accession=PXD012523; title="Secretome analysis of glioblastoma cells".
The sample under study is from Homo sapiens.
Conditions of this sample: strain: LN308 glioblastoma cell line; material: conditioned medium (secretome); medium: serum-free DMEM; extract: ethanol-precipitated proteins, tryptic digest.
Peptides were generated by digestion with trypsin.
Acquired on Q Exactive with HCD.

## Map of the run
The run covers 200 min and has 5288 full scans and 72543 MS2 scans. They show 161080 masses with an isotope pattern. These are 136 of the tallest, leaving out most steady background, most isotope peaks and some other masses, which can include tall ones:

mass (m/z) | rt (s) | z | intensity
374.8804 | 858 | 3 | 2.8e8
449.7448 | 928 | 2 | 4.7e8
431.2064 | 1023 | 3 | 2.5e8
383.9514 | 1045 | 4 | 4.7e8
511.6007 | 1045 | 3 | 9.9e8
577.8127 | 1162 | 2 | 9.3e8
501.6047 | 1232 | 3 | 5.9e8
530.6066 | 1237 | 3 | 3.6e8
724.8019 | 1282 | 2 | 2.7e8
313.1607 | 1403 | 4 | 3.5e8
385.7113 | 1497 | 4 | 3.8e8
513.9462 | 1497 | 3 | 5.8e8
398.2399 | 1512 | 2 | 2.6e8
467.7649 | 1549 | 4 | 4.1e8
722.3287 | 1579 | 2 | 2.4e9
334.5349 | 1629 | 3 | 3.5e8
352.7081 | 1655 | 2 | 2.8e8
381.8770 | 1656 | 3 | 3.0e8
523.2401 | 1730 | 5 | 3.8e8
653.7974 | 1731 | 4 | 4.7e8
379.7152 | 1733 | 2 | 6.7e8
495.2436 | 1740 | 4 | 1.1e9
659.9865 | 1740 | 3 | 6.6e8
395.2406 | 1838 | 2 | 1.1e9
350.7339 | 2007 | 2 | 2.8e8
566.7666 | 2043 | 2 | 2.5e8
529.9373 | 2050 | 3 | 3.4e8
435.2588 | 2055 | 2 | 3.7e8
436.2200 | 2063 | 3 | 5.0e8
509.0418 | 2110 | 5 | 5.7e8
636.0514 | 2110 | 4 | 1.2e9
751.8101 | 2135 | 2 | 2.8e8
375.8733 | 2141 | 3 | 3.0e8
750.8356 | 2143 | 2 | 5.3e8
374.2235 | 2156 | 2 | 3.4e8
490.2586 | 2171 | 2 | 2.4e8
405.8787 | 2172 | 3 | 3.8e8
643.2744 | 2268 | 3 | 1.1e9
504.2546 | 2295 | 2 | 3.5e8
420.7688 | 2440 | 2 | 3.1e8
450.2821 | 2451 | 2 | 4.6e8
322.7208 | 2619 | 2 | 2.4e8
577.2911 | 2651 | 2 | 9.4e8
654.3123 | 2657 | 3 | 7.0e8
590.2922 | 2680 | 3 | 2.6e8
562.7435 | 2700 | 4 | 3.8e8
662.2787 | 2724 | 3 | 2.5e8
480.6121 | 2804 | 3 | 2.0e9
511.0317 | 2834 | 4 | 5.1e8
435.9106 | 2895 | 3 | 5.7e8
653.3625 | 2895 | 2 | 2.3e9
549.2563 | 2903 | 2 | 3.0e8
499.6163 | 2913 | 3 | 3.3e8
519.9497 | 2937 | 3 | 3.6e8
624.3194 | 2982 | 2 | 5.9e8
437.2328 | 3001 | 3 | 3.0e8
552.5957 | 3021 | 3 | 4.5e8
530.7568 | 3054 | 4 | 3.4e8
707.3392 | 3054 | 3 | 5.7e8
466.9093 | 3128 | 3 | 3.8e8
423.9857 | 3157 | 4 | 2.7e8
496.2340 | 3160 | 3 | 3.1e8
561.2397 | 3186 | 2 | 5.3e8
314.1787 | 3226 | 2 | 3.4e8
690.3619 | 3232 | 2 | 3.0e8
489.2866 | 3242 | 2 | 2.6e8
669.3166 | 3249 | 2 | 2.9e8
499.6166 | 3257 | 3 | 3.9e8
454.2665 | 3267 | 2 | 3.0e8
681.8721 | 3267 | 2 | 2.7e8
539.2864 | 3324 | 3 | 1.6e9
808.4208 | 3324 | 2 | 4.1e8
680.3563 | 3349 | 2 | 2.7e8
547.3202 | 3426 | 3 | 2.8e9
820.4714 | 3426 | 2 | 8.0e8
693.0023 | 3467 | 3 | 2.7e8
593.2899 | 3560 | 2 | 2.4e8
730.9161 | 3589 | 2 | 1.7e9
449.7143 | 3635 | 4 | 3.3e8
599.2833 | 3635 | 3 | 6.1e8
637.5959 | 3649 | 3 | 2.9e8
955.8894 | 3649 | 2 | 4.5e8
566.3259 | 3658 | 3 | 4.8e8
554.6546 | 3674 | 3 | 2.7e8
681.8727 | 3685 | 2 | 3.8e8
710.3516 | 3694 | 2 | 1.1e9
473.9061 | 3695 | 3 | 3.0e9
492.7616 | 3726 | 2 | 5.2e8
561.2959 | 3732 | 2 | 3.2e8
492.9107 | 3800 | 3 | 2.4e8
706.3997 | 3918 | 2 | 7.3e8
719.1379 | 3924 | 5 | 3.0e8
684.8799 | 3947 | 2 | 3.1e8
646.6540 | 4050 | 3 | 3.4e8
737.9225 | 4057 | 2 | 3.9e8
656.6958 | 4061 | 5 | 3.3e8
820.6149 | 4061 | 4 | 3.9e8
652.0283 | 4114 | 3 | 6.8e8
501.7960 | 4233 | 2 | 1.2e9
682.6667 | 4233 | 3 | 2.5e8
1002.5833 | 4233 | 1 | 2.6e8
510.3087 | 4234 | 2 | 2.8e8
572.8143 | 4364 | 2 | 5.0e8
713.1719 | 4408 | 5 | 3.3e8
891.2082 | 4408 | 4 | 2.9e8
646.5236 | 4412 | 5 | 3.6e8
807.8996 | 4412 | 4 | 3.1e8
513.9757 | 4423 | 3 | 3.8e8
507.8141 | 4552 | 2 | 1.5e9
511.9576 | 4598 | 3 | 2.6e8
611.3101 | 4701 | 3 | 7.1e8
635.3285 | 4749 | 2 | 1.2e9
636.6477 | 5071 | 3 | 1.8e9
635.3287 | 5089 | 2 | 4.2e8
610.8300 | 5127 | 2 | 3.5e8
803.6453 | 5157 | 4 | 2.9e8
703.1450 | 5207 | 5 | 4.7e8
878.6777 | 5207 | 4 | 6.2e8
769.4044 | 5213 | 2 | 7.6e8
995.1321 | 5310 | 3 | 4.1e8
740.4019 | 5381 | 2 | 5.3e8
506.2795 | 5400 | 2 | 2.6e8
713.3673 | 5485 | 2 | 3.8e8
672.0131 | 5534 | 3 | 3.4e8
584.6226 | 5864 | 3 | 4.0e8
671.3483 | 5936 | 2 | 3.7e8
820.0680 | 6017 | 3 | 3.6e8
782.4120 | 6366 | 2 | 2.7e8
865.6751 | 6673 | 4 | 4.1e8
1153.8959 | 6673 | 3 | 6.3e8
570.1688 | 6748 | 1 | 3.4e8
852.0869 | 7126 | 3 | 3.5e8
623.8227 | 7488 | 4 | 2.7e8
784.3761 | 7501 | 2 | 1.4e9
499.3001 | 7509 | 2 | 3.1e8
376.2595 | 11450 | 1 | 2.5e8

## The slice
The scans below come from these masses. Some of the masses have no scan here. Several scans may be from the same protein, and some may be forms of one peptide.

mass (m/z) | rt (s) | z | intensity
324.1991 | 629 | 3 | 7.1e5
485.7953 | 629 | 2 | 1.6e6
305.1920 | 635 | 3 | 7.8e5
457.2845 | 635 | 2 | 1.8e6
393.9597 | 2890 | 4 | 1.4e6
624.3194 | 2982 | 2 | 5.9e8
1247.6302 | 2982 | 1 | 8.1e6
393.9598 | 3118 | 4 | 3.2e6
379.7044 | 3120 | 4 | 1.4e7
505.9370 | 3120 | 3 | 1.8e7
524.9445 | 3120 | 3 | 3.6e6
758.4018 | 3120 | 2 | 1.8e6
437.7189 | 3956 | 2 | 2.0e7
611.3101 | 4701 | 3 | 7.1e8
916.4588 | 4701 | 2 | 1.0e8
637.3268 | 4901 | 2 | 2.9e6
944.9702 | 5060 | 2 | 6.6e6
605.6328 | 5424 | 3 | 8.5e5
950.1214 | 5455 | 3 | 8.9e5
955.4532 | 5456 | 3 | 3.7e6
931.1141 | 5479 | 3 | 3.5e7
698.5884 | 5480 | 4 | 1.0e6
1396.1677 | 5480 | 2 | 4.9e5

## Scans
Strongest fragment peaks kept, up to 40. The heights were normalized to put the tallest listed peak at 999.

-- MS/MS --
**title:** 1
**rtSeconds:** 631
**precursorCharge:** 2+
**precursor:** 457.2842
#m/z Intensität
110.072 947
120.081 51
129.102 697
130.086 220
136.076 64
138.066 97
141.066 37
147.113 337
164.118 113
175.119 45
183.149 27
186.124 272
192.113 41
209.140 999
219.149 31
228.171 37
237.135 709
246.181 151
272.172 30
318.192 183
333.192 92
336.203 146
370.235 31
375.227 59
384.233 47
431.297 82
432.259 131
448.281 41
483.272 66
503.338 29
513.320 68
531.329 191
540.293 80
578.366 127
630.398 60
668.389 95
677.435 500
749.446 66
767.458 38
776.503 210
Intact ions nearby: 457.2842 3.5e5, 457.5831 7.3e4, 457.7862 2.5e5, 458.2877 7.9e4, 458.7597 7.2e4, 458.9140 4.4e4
Assignment: HVVFGKVK
Assignment confidence: 0.99
From: Peptidyl-prolyl cis-trans isomerase A (PPIA, P62937)
Peak labels:
209.140	a(2)
110.072	imm(H)
237.135	b(2)
129.102	y(1)-H2O
677.435	y(6)
147.113	y(1)
186.124	internal GK
130.086	y(1)-NH3
776.503	y(7)
318.192	b(3)-H2O
246.181	y(2)
336.203	b(3)
432.259	internal VFGK
578.366	y(5)
668.389	b(6)
333.192	internal FGK
431.297	y(4)
540.293	b(5)
749.446	b(7)-H2O
483.272	b(4)
375.227	b(7)-H2O²⁺
120.081	imm(F)
384.233	b(7)²⁺
448.281	precursor-H2O²⁺
767.458	b(7)
228.171	y(2)-H2O

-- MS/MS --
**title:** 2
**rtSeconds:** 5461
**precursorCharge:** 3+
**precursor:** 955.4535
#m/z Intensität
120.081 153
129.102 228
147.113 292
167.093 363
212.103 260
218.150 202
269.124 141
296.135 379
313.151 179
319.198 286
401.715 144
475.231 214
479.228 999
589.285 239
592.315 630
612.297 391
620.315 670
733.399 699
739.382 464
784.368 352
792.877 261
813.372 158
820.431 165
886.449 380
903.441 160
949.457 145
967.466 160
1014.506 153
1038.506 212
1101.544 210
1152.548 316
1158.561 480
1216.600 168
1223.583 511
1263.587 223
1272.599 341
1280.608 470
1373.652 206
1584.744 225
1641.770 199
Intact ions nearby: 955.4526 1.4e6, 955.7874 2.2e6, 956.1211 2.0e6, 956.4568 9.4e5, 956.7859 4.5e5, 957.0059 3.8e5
Assignment: H[+57.0215]TGPGILSM[+15.9949]ANAGPNTNGSQFFIC[+57.0215]TAK
Assignment confidence: 0.65
Could also be: something else (prob. 0.35)
From: Peptidyl-prolyl cis-trans isomerase A (PPIA, P62937), if the peptide is right
Peak labels:
479.228	y(4)
733.399	b(7)
620.315	b(6)
592.315	y(5)
1223.583	b(12)
1158.561	y(10)
1280.608	b(13)
739.382	y(6)
612.297	b(12)²⁺
886.449	y(7)
296.135	b(2)
167.093	a(1)
784.368	y(14)-NH3²⁺
1272.599	y(11)
1152.548	b(11)
147.113	y(1)
319.198	y(3)
792.877	y(14)²⁺
212.103	internal PN
129.102	y(1)-H2O
1584.744	y(14)
1263.587	b(13)-NH3
475.231	b(9)-H2O²⁺
1038.506	b(10)
1101.544	y(9)
1373.652	y(12)
218.150	y(2)
1641.770	y(15)
313.151	internal PNT
1216.600	b(13)-CH4SO
820.431	b(8)
967.466	b(9)
1014.506	y(8)
120.081	imm(F)
401.715	b(8)-H2O²⁺
269.124	internal GPN

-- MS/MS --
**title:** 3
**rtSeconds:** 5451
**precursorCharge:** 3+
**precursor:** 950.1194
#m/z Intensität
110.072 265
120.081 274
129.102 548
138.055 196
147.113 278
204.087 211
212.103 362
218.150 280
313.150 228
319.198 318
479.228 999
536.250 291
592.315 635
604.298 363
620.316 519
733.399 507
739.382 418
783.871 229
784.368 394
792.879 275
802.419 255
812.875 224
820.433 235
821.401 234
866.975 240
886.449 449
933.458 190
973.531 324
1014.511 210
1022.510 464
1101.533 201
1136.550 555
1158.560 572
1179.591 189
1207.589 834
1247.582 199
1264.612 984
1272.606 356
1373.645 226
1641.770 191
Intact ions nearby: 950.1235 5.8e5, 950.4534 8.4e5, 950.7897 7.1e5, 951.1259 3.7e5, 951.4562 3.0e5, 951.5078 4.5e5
Assignment: H[+57.0215]TGPGILSMANAGPNTNGSQFFIC[+57.0215]TAK
Assignment confidence: 0.60
Could also be: something else (prob. 0.40)
From: Peptidyl-prolyl cis-trans isomerase A (PPIA, P62937), if the peptide is right
Peak labels:
479.228	y(4)
1264.612	b(13)
1207.589	b(12)
592.315	y(5)
1158.560	y(10)
1136.550	b(11)
129.102	y(1)-H2O
620.316	b(6)
733.399	b(7)
1022.510	b(10)
886.449	y(7)
739.382	y(6)
784.368	y(14)-NH3²⁺
604.298	b(12)²⁺
212.103	internal PN
1272.606	y(11)
319.198	y(3)
218.150	y(2)
147.113	y(1)
792.879	y(14)²⁺
120.081	imm(F)
110.072	imm(H)
802.419	b(8)-H2O
820.433	b(8)
783.871	y(14)-H2O²⁺
313.150	internal PNT
1373.645	y(12)
812.875	y(15)-NH3²⁺
1014.511	y(8)
1101.533	y(9)
1247.582	b(13)-NH3
1641.770	y(15)
933.458	b(9)-H2O
1179.591	a(12)

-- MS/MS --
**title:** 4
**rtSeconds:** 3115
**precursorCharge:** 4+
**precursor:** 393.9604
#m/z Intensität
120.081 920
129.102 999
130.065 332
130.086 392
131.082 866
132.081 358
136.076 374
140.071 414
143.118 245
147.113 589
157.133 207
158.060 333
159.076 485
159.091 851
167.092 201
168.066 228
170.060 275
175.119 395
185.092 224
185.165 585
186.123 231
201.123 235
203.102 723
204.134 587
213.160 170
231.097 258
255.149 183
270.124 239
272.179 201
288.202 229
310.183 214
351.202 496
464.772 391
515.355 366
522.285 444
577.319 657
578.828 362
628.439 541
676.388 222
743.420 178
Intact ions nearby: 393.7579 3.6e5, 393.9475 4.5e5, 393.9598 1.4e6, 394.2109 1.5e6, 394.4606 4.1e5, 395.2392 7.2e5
Assignment: TEWLDGKH[+57.0215]VVFGK
Assignment confidence: 0.70
Could also be: something else (prob. 0.30)
From: Peptidyl-prolyl cis-trans isomerase A (PPIA, P62937), if the peptide is right
Peak labels:
129.102	y(1)-H2O
120.081	imm(F)
159.091	imm(W)
203.102	a(2)
147.113	y(1)
204.134	y(2)
351.202	y(3)
522.285	y(9)²⁺
130.086	y(1)-NH3
464.772	y(8)²⁺
578.828	y(10)²⁺
231.097	b(2)
186.123	y(2)-H2O
310.183	y(8)³⁺
743.420	y(6)

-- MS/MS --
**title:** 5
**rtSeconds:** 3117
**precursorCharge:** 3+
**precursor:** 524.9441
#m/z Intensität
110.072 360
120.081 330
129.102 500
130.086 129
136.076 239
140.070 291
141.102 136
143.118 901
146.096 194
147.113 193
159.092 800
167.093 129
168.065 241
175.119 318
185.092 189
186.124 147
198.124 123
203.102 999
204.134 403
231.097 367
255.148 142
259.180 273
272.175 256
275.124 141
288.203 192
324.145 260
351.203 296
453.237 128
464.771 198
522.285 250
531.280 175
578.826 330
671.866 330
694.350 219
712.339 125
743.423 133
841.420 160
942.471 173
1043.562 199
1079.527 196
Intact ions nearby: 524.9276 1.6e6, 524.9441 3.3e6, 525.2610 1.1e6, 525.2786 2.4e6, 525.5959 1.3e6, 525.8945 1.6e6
Assignment: TEWLDGKH[+57.0215]VVFGK
Assignment confidence: 0.70
Could also be: something else (prob. 0.30)
From: Peptidyl-prolyl cis-trans isomerase A (PPIA, P62937), if the peptide is right
Peak labels:
203.102	a(2)
159.092	imm(W)
129.102	y(1)-H2O
204.134	y(2)
231.097	b(2)
110.072	imm(H)
120.081	imm(F)
578.826	y(10)²⁺
671.866	y(11)²⁺
351.203	y(3)
522.285	y(9)²⁺
1043.562	y(9)
464.771	y(8)²⁺
147.113	y(1)
186.124	y(2)-H2O
743.423	y(6)
130.086	y(1)-NH3

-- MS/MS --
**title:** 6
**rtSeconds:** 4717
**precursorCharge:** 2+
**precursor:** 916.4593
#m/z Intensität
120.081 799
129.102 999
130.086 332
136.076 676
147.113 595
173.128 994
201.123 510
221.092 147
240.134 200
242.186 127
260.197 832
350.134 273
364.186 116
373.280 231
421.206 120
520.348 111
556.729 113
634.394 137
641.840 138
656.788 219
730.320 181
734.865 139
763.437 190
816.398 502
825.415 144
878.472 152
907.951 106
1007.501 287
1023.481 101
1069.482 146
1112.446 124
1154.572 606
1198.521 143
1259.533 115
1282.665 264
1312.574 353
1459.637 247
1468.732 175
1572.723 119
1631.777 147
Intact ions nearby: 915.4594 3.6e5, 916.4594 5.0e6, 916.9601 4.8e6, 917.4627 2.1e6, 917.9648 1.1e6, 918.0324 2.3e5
Assignment: SIYGEKFEDENFILK
Assignment confidence: 0.99
From: Peptidyl-prolyl cis-trans isomerase A (PPIA, P62937)
Peak labels:
129.102	y(1)-H2O
173.128	a(2)
260.197	y(2)
120.081	imm(F)
136.076	imm(Y)
1154.572	y(9)
147.113	y(1)
201.123	b(2)
816.398	y(13)²⁺
1312.574	b(11)
130.086	y(1)-NH3
1007.501	y(8)
350.134	internal YGE
1282.665	y(10)
1459.637	b(12)
373.280	y(3)
656.788	b(11)²⁺
763.437	y(6)
730.320	b(12)²⁺
1468.732	y(12)
221.092	internal YG
1631.777	y(13)
1069.482	b(9)
825.415	b(7)
1198.521	b(10)
734.865	y(12)²⁺
641.840	y(10)²⁺
634.394	y(5)
242.186	y(2)-H2O
421.206	b(4)
1572.723	b(13)
364.186	b(3)
520.348	y(4)
907.951	precursor-NH3²⁺

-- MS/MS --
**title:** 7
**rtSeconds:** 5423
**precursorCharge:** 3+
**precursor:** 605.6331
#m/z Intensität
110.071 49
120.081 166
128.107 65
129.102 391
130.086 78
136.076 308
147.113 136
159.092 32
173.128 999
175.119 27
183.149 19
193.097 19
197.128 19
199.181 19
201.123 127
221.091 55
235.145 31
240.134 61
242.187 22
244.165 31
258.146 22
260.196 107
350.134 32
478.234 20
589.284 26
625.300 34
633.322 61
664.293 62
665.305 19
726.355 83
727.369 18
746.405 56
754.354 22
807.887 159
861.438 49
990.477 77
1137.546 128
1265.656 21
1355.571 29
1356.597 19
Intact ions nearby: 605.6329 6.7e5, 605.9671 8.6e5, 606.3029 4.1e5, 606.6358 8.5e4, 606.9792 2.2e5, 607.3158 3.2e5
Against scan 6, the neutral mass is about 17.03 Da lighter. Shared peaks include scan 6's b(2), y(1) and y(2). Moved by the same mass, divided by the ion's charge: scan 6's y(6) to 746.405, y(8) to 990.477, y(9) to 1137.546, y(10)²⁺ to 633.322, y(12)²⁺ to 726.355.
Assignment: SIYGEKFEDEN[-17.0265]FILK
Assignment confidence: 0.70
Could also be: something else (prob. 0.30)
From: Peptidyl-prolyl cis-trans isomerase A (PPIA, P62937), if the peptide is right
Peak labels:
173.128	a(2)
129.102	y(1)-H2O
136.076	imm(Y)
120.081	imm(F)
807.887	y(13)²⁺
147.113	y(1)
1137.546	y(9)
201.123	b(2)
260.196	y(2)
726.355	y(12)²⁺
130.086	y(1)-NH3
990.477	y(8)
633.322	y(10)²⁺
240.134	internal EK-H2O
746.405	y(6)
221.091	internal YG
861.438	y(7)
350.134	internal YGE
258.146	internal EK
242.187	y(2)-H2O
193.097	internal YG-CO

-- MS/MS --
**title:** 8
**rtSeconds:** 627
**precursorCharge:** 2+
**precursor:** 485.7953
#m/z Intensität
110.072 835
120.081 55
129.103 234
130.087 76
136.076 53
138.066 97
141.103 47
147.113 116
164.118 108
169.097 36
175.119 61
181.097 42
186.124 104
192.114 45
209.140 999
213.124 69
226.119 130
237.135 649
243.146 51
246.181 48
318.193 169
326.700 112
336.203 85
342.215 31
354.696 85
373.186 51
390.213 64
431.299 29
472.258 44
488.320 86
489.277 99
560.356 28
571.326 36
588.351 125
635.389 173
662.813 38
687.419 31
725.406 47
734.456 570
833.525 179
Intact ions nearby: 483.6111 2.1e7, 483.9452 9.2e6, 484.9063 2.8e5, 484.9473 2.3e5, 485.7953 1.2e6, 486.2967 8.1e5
Against scan 1, this peptide measures about 57.02 Da heavier. Recurring here: that scan's b(2), b(3), y(1) and y(2). Moved by the same mass: that scan's b(6) to 725.406, y(4) to 488.320, y(5) to 635.389, y(6) to 734.456, y(7) to 833.525.
Assignment: HVVFGK[+57.0215]VK
Assignment confidence: 0.90
From: Peptidyl-prolyl cis-trans isomerase A (PPIA, P62937)
Peak labels:
209.140	a(2)
110.072	imm(H)
237.135	b(2)
734.456	y(6)
129.103	y(1)-H2O
833.525	y(7)
635.389	y(5)
318.193	y(5)²⁺
147.113	y(1)
488.320	y(4)
336.203	b(3)
354.696	b(6)-NH3²⁺
130.087	y(1)-NH3
390.213	internal FGK[+57.0215]
120.081	imm(F)
243.146	internal GK[+57.0215]
246.181	y(2)
725.406	b(6)
342.215	internal GK[+57.0215]V
431.299	y(3)

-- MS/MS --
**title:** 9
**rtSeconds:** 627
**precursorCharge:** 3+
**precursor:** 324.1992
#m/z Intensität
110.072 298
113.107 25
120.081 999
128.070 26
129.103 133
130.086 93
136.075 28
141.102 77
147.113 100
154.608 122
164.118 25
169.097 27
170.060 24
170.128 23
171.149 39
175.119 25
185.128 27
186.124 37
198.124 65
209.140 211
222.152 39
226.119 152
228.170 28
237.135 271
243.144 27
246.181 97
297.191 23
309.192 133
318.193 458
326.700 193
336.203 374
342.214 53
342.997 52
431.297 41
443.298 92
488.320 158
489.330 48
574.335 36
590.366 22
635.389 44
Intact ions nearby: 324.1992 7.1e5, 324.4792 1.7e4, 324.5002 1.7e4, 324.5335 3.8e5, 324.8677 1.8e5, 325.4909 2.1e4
Same neutral mass as scan 8, in a different charge state and at about the same time. The peaks in common include scan 8's b(2), b(3), y(1), y(2), y(3), y(4) and y(5).
Assignment: HVVFGK[+57.0215]VK
Assignment confidence: 0.90
From: Peptidyl-prolyl cis-trans isomerase A (PPIA, P62937)
Peak labels:
120.081	imm(F)
336.203	b(3)
110.072	imm(H)
237.135	b(2)
209.140	a(2)
488.320	y(4)
129.103	y(1)-H2O
147.113	y(1)
246.181	y(2)
130.086	y(1)-NH3
342.214	internal GK[+57.0215]V
635.389	y(5)
431.297	y(3)
228.170	y(2)-H2O
243.144	internal GK[+57.0215]

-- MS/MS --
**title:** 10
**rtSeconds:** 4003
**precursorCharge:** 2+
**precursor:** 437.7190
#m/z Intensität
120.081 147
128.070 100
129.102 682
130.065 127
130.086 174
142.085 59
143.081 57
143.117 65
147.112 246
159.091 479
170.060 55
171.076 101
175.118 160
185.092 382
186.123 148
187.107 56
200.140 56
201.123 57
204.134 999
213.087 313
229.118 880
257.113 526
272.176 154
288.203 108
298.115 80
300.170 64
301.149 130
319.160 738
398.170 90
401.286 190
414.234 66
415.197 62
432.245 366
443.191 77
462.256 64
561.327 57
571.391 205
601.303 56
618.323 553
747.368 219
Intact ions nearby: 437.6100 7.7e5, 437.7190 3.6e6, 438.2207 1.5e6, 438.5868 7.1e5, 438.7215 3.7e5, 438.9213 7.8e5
Assignment: [+26.0157]-TEWLDGK
Assignment confidence: 0.90
From: Peptidyl-prolyl cis-trans isomerase A (PPIA, P62937) (or a close relative)
Peak labels:
204.134	y(2)
229.118	a(2)
319.160	y(3)
129.102	y(1)-H2O
618.323	y(5)
257.113	b(2)
159.091	imm(W)
432.245	y(4)
147.112	y(1)
747.368	y(6)
130.086	y(1)-NH3
272.176	internal WL-CO
186.123	y(2)-H2O
301.149	y(3)-H2O
128.070	b(1)
443.191	b(3)
414.234	y(4)-H2O
300.170	internal WL
415.197	a(3)
187.107	y(2)-NH3
601.303	y(5)-NH3

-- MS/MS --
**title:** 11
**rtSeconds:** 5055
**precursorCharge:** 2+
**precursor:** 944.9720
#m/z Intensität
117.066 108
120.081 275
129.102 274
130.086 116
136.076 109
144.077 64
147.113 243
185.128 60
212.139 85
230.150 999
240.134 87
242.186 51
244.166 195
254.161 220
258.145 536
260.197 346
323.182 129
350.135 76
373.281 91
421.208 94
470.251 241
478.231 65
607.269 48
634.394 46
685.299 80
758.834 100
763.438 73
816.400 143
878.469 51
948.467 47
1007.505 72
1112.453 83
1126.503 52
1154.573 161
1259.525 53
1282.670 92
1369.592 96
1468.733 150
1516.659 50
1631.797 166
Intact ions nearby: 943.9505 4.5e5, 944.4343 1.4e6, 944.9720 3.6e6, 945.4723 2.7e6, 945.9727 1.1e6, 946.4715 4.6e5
Against scan 6, this peptide measures about 57.03 Da heavier. Shared peaks include that scan's y(5), y(6), y(8), y(9), y(10), y(12), y(13) and y(13)²⁺. Shifted by that mass: that scan's b(2) to 258.145, b(3) to 421.208, b(4) to 478.231, b(9) to 1126.503, b(11) to 1369.592.
Assignment: [+57.0215]-SIYGEKFEDENFILK
Assignment confidence: 0.60
Could also be: something else (prob. 0.40)
From: Peptidyl-prolyl cis-trans isomerase A (PPIA, P62937), if the peptide is right
Peak labels:
230.150	a(2)
258.145	b(2)
260.197	y(2)
120.081	imm(F)
129.102	y(1)-H2O
147.113	y(1)
1631.797	y(13)
1154.573	y(9)
1468.733	y(12)
816.400	y(13)²⁺
130.086	y(1)-NH3
136.076	imm(Y)
117.066	a(1)
758.834	b(12)²⁺
1369.592	b(11)
421.208	b(3)
1282.670	y(10)
373.281	y(3)
240.134	b(2)-H2O
685.299	b(11)²⁺
350.135	internal YGE
763.438	y(6)
1007.505	y(8)
478.231	b(4)
1126.503	b(9)
878.469	y(7)
242.186	y(2)-H2O
1516.659	b(12)
607.269	b(5)
634.394	y(5)

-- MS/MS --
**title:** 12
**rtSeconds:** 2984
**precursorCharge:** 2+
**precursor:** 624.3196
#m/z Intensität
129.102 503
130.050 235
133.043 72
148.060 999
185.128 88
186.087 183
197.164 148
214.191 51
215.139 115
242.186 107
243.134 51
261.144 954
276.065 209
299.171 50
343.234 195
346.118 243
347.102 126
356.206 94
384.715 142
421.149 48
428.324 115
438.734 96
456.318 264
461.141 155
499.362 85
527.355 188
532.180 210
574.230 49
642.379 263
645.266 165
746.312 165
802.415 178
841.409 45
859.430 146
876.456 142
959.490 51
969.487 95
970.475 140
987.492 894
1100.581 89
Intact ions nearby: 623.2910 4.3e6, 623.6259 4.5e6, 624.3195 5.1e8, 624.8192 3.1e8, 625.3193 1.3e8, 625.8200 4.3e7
Assignment: KITIADC[+57.0215]GQLE
Assignment confidence: 0.99
From: Peptidyl-prolyl cis-trans isomerase A (PPIA, P62937)
Peak labels:
148.060	y(1)
261.144	y(2)
987.492	b(9)
456.318	b(4)
642.379	b(6)
346.118	internal C[+57.0215]GQ
130.050	y(1)-H2O
276.065	internal DC[+57.0215]
343.234	b(3)
527.355	b(5)
186.087	internal GQ
802.415	b(7)
461.141	internal DC[+57.0215]GQ
859.430	b(8)
347.102	internal ADC[+57.0215]
428.324	a(4)
215.139	internal IT
242.186	b(2)
969.487	b(9)-H2O
1100.581	b(10)
185.128	internal IA
499.362	a(5)
133.043	imm(C(cam))
214.191	a(2)
243.134	y(2)-H2O
299.171	internal GQL

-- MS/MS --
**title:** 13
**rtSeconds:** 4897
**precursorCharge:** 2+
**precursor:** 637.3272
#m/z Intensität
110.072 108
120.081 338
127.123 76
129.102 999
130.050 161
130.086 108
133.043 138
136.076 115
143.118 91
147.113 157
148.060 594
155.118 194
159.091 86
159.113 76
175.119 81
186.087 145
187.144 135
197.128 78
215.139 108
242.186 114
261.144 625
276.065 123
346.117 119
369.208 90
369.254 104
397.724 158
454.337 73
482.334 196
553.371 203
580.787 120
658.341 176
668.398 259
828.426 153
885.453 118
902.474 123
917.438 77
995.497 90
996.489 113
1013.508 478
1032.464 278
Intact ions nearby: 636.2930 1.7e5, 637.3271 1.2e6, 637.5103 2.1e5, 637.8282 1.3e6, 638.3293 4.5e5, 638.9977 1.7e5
Assignment: unidentified

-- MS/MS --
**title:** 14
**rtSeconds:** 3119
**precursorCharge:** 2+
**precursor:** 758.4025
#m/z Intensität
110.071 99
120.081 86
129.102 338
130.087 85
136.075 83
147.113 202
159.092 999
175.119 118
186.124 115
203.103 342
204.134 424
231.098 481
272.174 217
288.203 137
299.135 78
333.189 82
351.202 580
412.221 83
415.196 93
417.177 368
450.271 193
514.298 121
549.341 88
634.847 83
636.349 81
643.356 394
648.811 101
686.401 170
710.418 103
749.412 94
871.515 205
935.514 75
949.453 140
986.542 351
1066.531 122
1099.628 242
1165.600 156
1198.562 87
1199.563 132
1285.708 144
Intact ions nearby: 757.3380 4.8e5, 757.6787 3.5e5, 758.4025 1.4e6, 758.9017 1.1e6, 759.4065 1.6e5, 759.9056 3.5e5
Assignment: TEWLDGKHVVFGK
Assignment confidence: 0.99
From: Peptidyl-prolyl cis-trans isomerase A (PPIA, P62937)
Peak labels:
159.092	imm(W)
351.202	y(3)
231.098	b(2)
204.134	y(2)
643.356	y(11)²⁺
417.177	b(3)
986.542	y(9)
203.103	a(2)
129.102	y(1)-H2O
1099.628	y(10)
871.515	y(8)
147.113	y(1)
450.271	y(4)
686.401	y(6)
1165.600	b(10)
1285.708	y(11)
949.453	b(8)-H2O
1066.531	b(9)
186.124	y(2)-H2O
110.071	imm(H)
415.196	internal WLD
549.341	y(5)
120.081	imm(F)
130.087	y(1)-NH3
634.847	y(11)-NH3²⁺
333.189	y(3)-H2O

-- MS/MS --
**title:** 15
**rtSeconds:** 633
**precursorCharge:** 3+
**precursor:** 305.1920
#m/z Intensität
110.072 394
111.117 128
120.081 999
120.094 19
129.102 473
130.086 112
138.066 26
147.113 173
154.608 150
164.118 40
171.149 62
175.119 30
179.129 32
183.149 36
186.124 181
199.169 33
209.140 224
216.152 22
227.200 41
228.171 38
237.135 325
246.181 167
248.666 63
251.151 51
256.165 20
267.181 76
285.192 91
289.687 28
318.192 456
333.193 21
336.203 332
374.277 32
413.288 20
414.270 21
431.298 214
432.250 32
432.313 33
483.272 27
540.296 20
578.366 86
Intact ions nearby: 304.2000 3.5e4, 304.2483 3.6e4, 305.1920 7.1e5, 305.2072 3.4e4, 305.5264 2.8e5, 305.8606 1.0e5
The same neutral mass as scan 1, in a different charge state and at about the same time. Shared peaks include that scan's b(2), b(3), b(4), b(5), y(1), y(2), y(4) and y(5).
Assignment: HVVFGKVK
Assignment confidence: 0.99
From: Peptidyl-prolyl cis-trans isomerase A (PPIA, P62937)
Peak labels:
120.081	imm(F)
129.102	y(1)-H2O
318.192	b(3)-H2O
110.072	imm(H)
336.203	b(3)
237.135	b(2)
209.140	a(2)
431.298	y(4)
186.124	internal GK
147.113	y(1)
246.181	y(2)
130.086	y(1)-NH3
285.192	internal GKV
578.366	y(5)
228.171	y(2)-H2O
374.277	y(3)
179.129	y(3)-NH3²⁺
289.687	y(5)²⁺
483.272	b(4)
216.152	y(4)²⁺
414.270	y(4)-NH3
333.193	internal FGK
540.296	b(5)
413.288	y(4)-H2O

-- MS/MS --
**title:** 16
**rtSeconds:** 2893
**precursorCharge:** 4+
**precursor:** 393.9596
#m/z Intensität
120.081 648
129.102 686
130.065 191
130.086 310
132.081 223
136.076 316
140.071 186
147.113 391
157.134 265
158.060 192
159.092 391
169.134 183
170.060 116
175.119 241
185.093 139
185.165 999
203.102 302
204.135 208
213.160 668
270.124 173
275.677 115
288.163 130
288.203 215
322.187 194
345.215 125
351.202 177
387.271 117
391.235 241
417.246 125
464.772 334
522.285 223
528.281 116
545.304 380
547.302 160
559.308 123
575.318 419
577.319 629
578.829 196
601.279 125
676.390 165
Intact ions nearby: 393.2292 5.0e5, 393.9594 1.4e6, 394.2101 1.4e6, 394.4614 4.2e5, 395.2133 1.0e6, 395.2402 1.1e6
Against scan 14, this peptide measures about 57.02 Da heavier. The peaks in common include that scan's y(1), y(2) and y(3).
Assignment: TEWLDGKH[+57.0215]VVFGK
Assignment confidence: 0.55
Could also be: TEWLDGK[+57.0215]HVVFGK (prob. 0.15); something else (prob. 0.30)
These differ only in where the modification sits.
From: Peptidyl-prolyl cis-trans isomerase A (PPIA, P62937), if the peptide is right
Peak labels (top candidate):
129.102	y(1)-H2O
120.081	imm(F)
159.092	imm(W)
147.113	y(1)
464.772	y(8)²⁺
130.086	y(1)-NH3
203.102	a(2)
522.285	y(9)²⁺
204.135	y(2)
578.829	y(10)²⁺
351.202	y(3)

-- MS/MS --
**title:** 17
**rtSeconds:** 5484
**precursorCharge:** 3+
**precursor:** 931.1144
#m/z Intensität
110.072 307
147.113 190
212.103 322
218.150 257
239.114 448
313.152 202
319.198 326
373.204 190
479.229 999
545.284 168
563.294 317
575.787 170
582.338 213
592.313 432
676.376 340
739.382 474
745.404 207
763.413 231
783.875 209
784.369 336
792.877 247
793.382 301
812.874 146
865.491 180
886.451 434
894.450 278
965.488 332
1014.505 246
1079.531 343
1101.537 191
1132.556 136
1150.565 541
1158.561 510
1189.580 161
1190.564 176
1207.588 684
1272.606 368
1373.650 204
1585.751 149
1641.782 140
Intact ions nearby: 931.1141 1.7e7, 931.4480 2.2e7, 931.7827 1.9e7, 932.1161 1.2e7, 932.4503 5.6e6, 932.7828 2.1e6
Assignment: HTGPGILSMANAGPNTNGSQFFIC[+57.0215]TAK
Assignment confidence: 0.99
From: Peptidyl-prolyl cis-trans isomerase A (PPIA, P62937)
Peak labels:
479.229	y(4)
1207.588	b(13)
1150.565	b(12)
1158.561	y(10)
739.382	y(6)
239.114	b(2)
886.451	y(7)
592.313	y(5)
1272.606	y(11)
1079.531	b(11)
676.376	b(7)
784.369	y(14)-NH3²⁺
965.488	b(10)
319.198	y(3)
212.103	internal PN
563.294	b(6)
110.072	imm(H)
793.382	y(14)²⁺ 13C
894.450	b(9)
218.150	y(2)
792.877	y(14)²⁺
1014.505	y(8)
763.413	b(8)
783.875	y(14)-H2O²⁺
745.404	b(8)-H2O
1373.650	y(12)
313.152	internal PNT
1101.537	y(9)
147.113	y(1)
373.204	b(8)-H2O²⁺
1190.564	b(13)-NH3
575.787	b(12)²⁺
545.284	b(6)-H2O
1189.580	b(13)-H2O
812.874	y(15)-NH3²⁺
1641.782	y(15)
1132.556	b(12)-H2O

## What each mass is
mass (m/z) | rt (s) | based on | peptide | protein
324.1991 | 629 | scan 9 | HVVFGK[+57.0215]VK | PPIA
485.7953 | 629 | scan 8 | HVVFGK[+57.0215]VK | PPIA
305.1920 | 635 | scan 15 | HVVFGKVK | PPIA
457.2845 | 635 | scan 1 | HVVFGKVK | PPIA
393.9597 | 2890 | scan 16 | TEWLDGKH[+57.0215]VVFGK (uncertain) | PPIA, if the peptide is right
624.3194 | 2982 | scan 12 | KITIADC[+57.0215]GQLE | PPIA
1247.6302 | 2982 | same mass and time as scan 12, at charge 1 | KITIADC[+57.0215]GQLE | PPIA
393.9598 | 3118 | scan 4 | TEWLDGKH[+57.0215]VVFGK (uncertain) | PPIA, if the peptide is right
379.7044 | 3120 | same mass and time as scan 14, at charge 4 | TEWLDGKHVVFGK | PPIA
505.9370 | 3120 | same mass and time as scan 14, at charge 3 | TEWLDGKHVVFGK | PPIA
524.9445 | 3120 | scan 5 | TEWLDGKH[+57.0215]VVFGK (uncertain) | PPIA, if the peptide is right
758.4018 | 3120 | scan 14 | TEWLDGKHVVFGK | PPIA
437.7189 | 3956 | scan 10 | [+26.0157]-TEWLDGK | PPIA (or a close relative)
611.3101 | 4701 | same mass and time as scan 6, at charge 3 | SIYGEKFEDENFILK | PPIA
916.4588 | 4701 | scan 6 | SIYGEKFEDENFILK | PPIA
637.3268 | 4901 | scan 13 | unknown | -
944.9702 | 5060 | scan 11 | [+57.0215]-SIYGEKFEDENFILK (uncertain) | PPIA, if the peptide is right
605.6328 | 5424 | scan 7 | SIYGEKFEDEN[-17.0265]FILK (uncertain) | PPIA, if the peptide is right
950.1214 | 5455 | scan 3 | H[+57.0215]TGPGILSMANAGPNTNGSQFFIC[+57.0215]TAK (uncertain) | PPIA, if the peptide is right
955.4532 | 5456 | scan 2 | H[+57.0215]TGPGILSM[+15.9949]ANAGPNTNGSQFFIC[+57.0215]TAK (uncertain) | PPIA, if the peptide is right
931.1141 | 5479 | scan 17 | HTGPGILSMANAGPNTNGSQFFIC[+57.0215]TAK | PPIA
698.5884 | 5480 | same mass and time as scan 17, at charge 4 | HTGPGILSMANAGPNTNGSQFFIC[+57.0215]TAK | PPIA
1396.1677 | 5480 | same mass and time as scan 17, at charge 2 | HTGPGILSMANAGPNTNGSQFFIC[+57.0215]TAK | PPIA

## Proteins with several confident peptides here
- Scans 1, 6, 8, 9, 10, 12, 14, 15 and 17: 6 peptides of Peptidyl-prolyl cis-trans isomerase A (PPIA, P62937). These scans cover residues 77-133 and 155-165 of its 165 residues. 1 of the peptides could also come from a close relative. Scans 2, 3, 4, 5, 7, 11 and 16 may belong here too.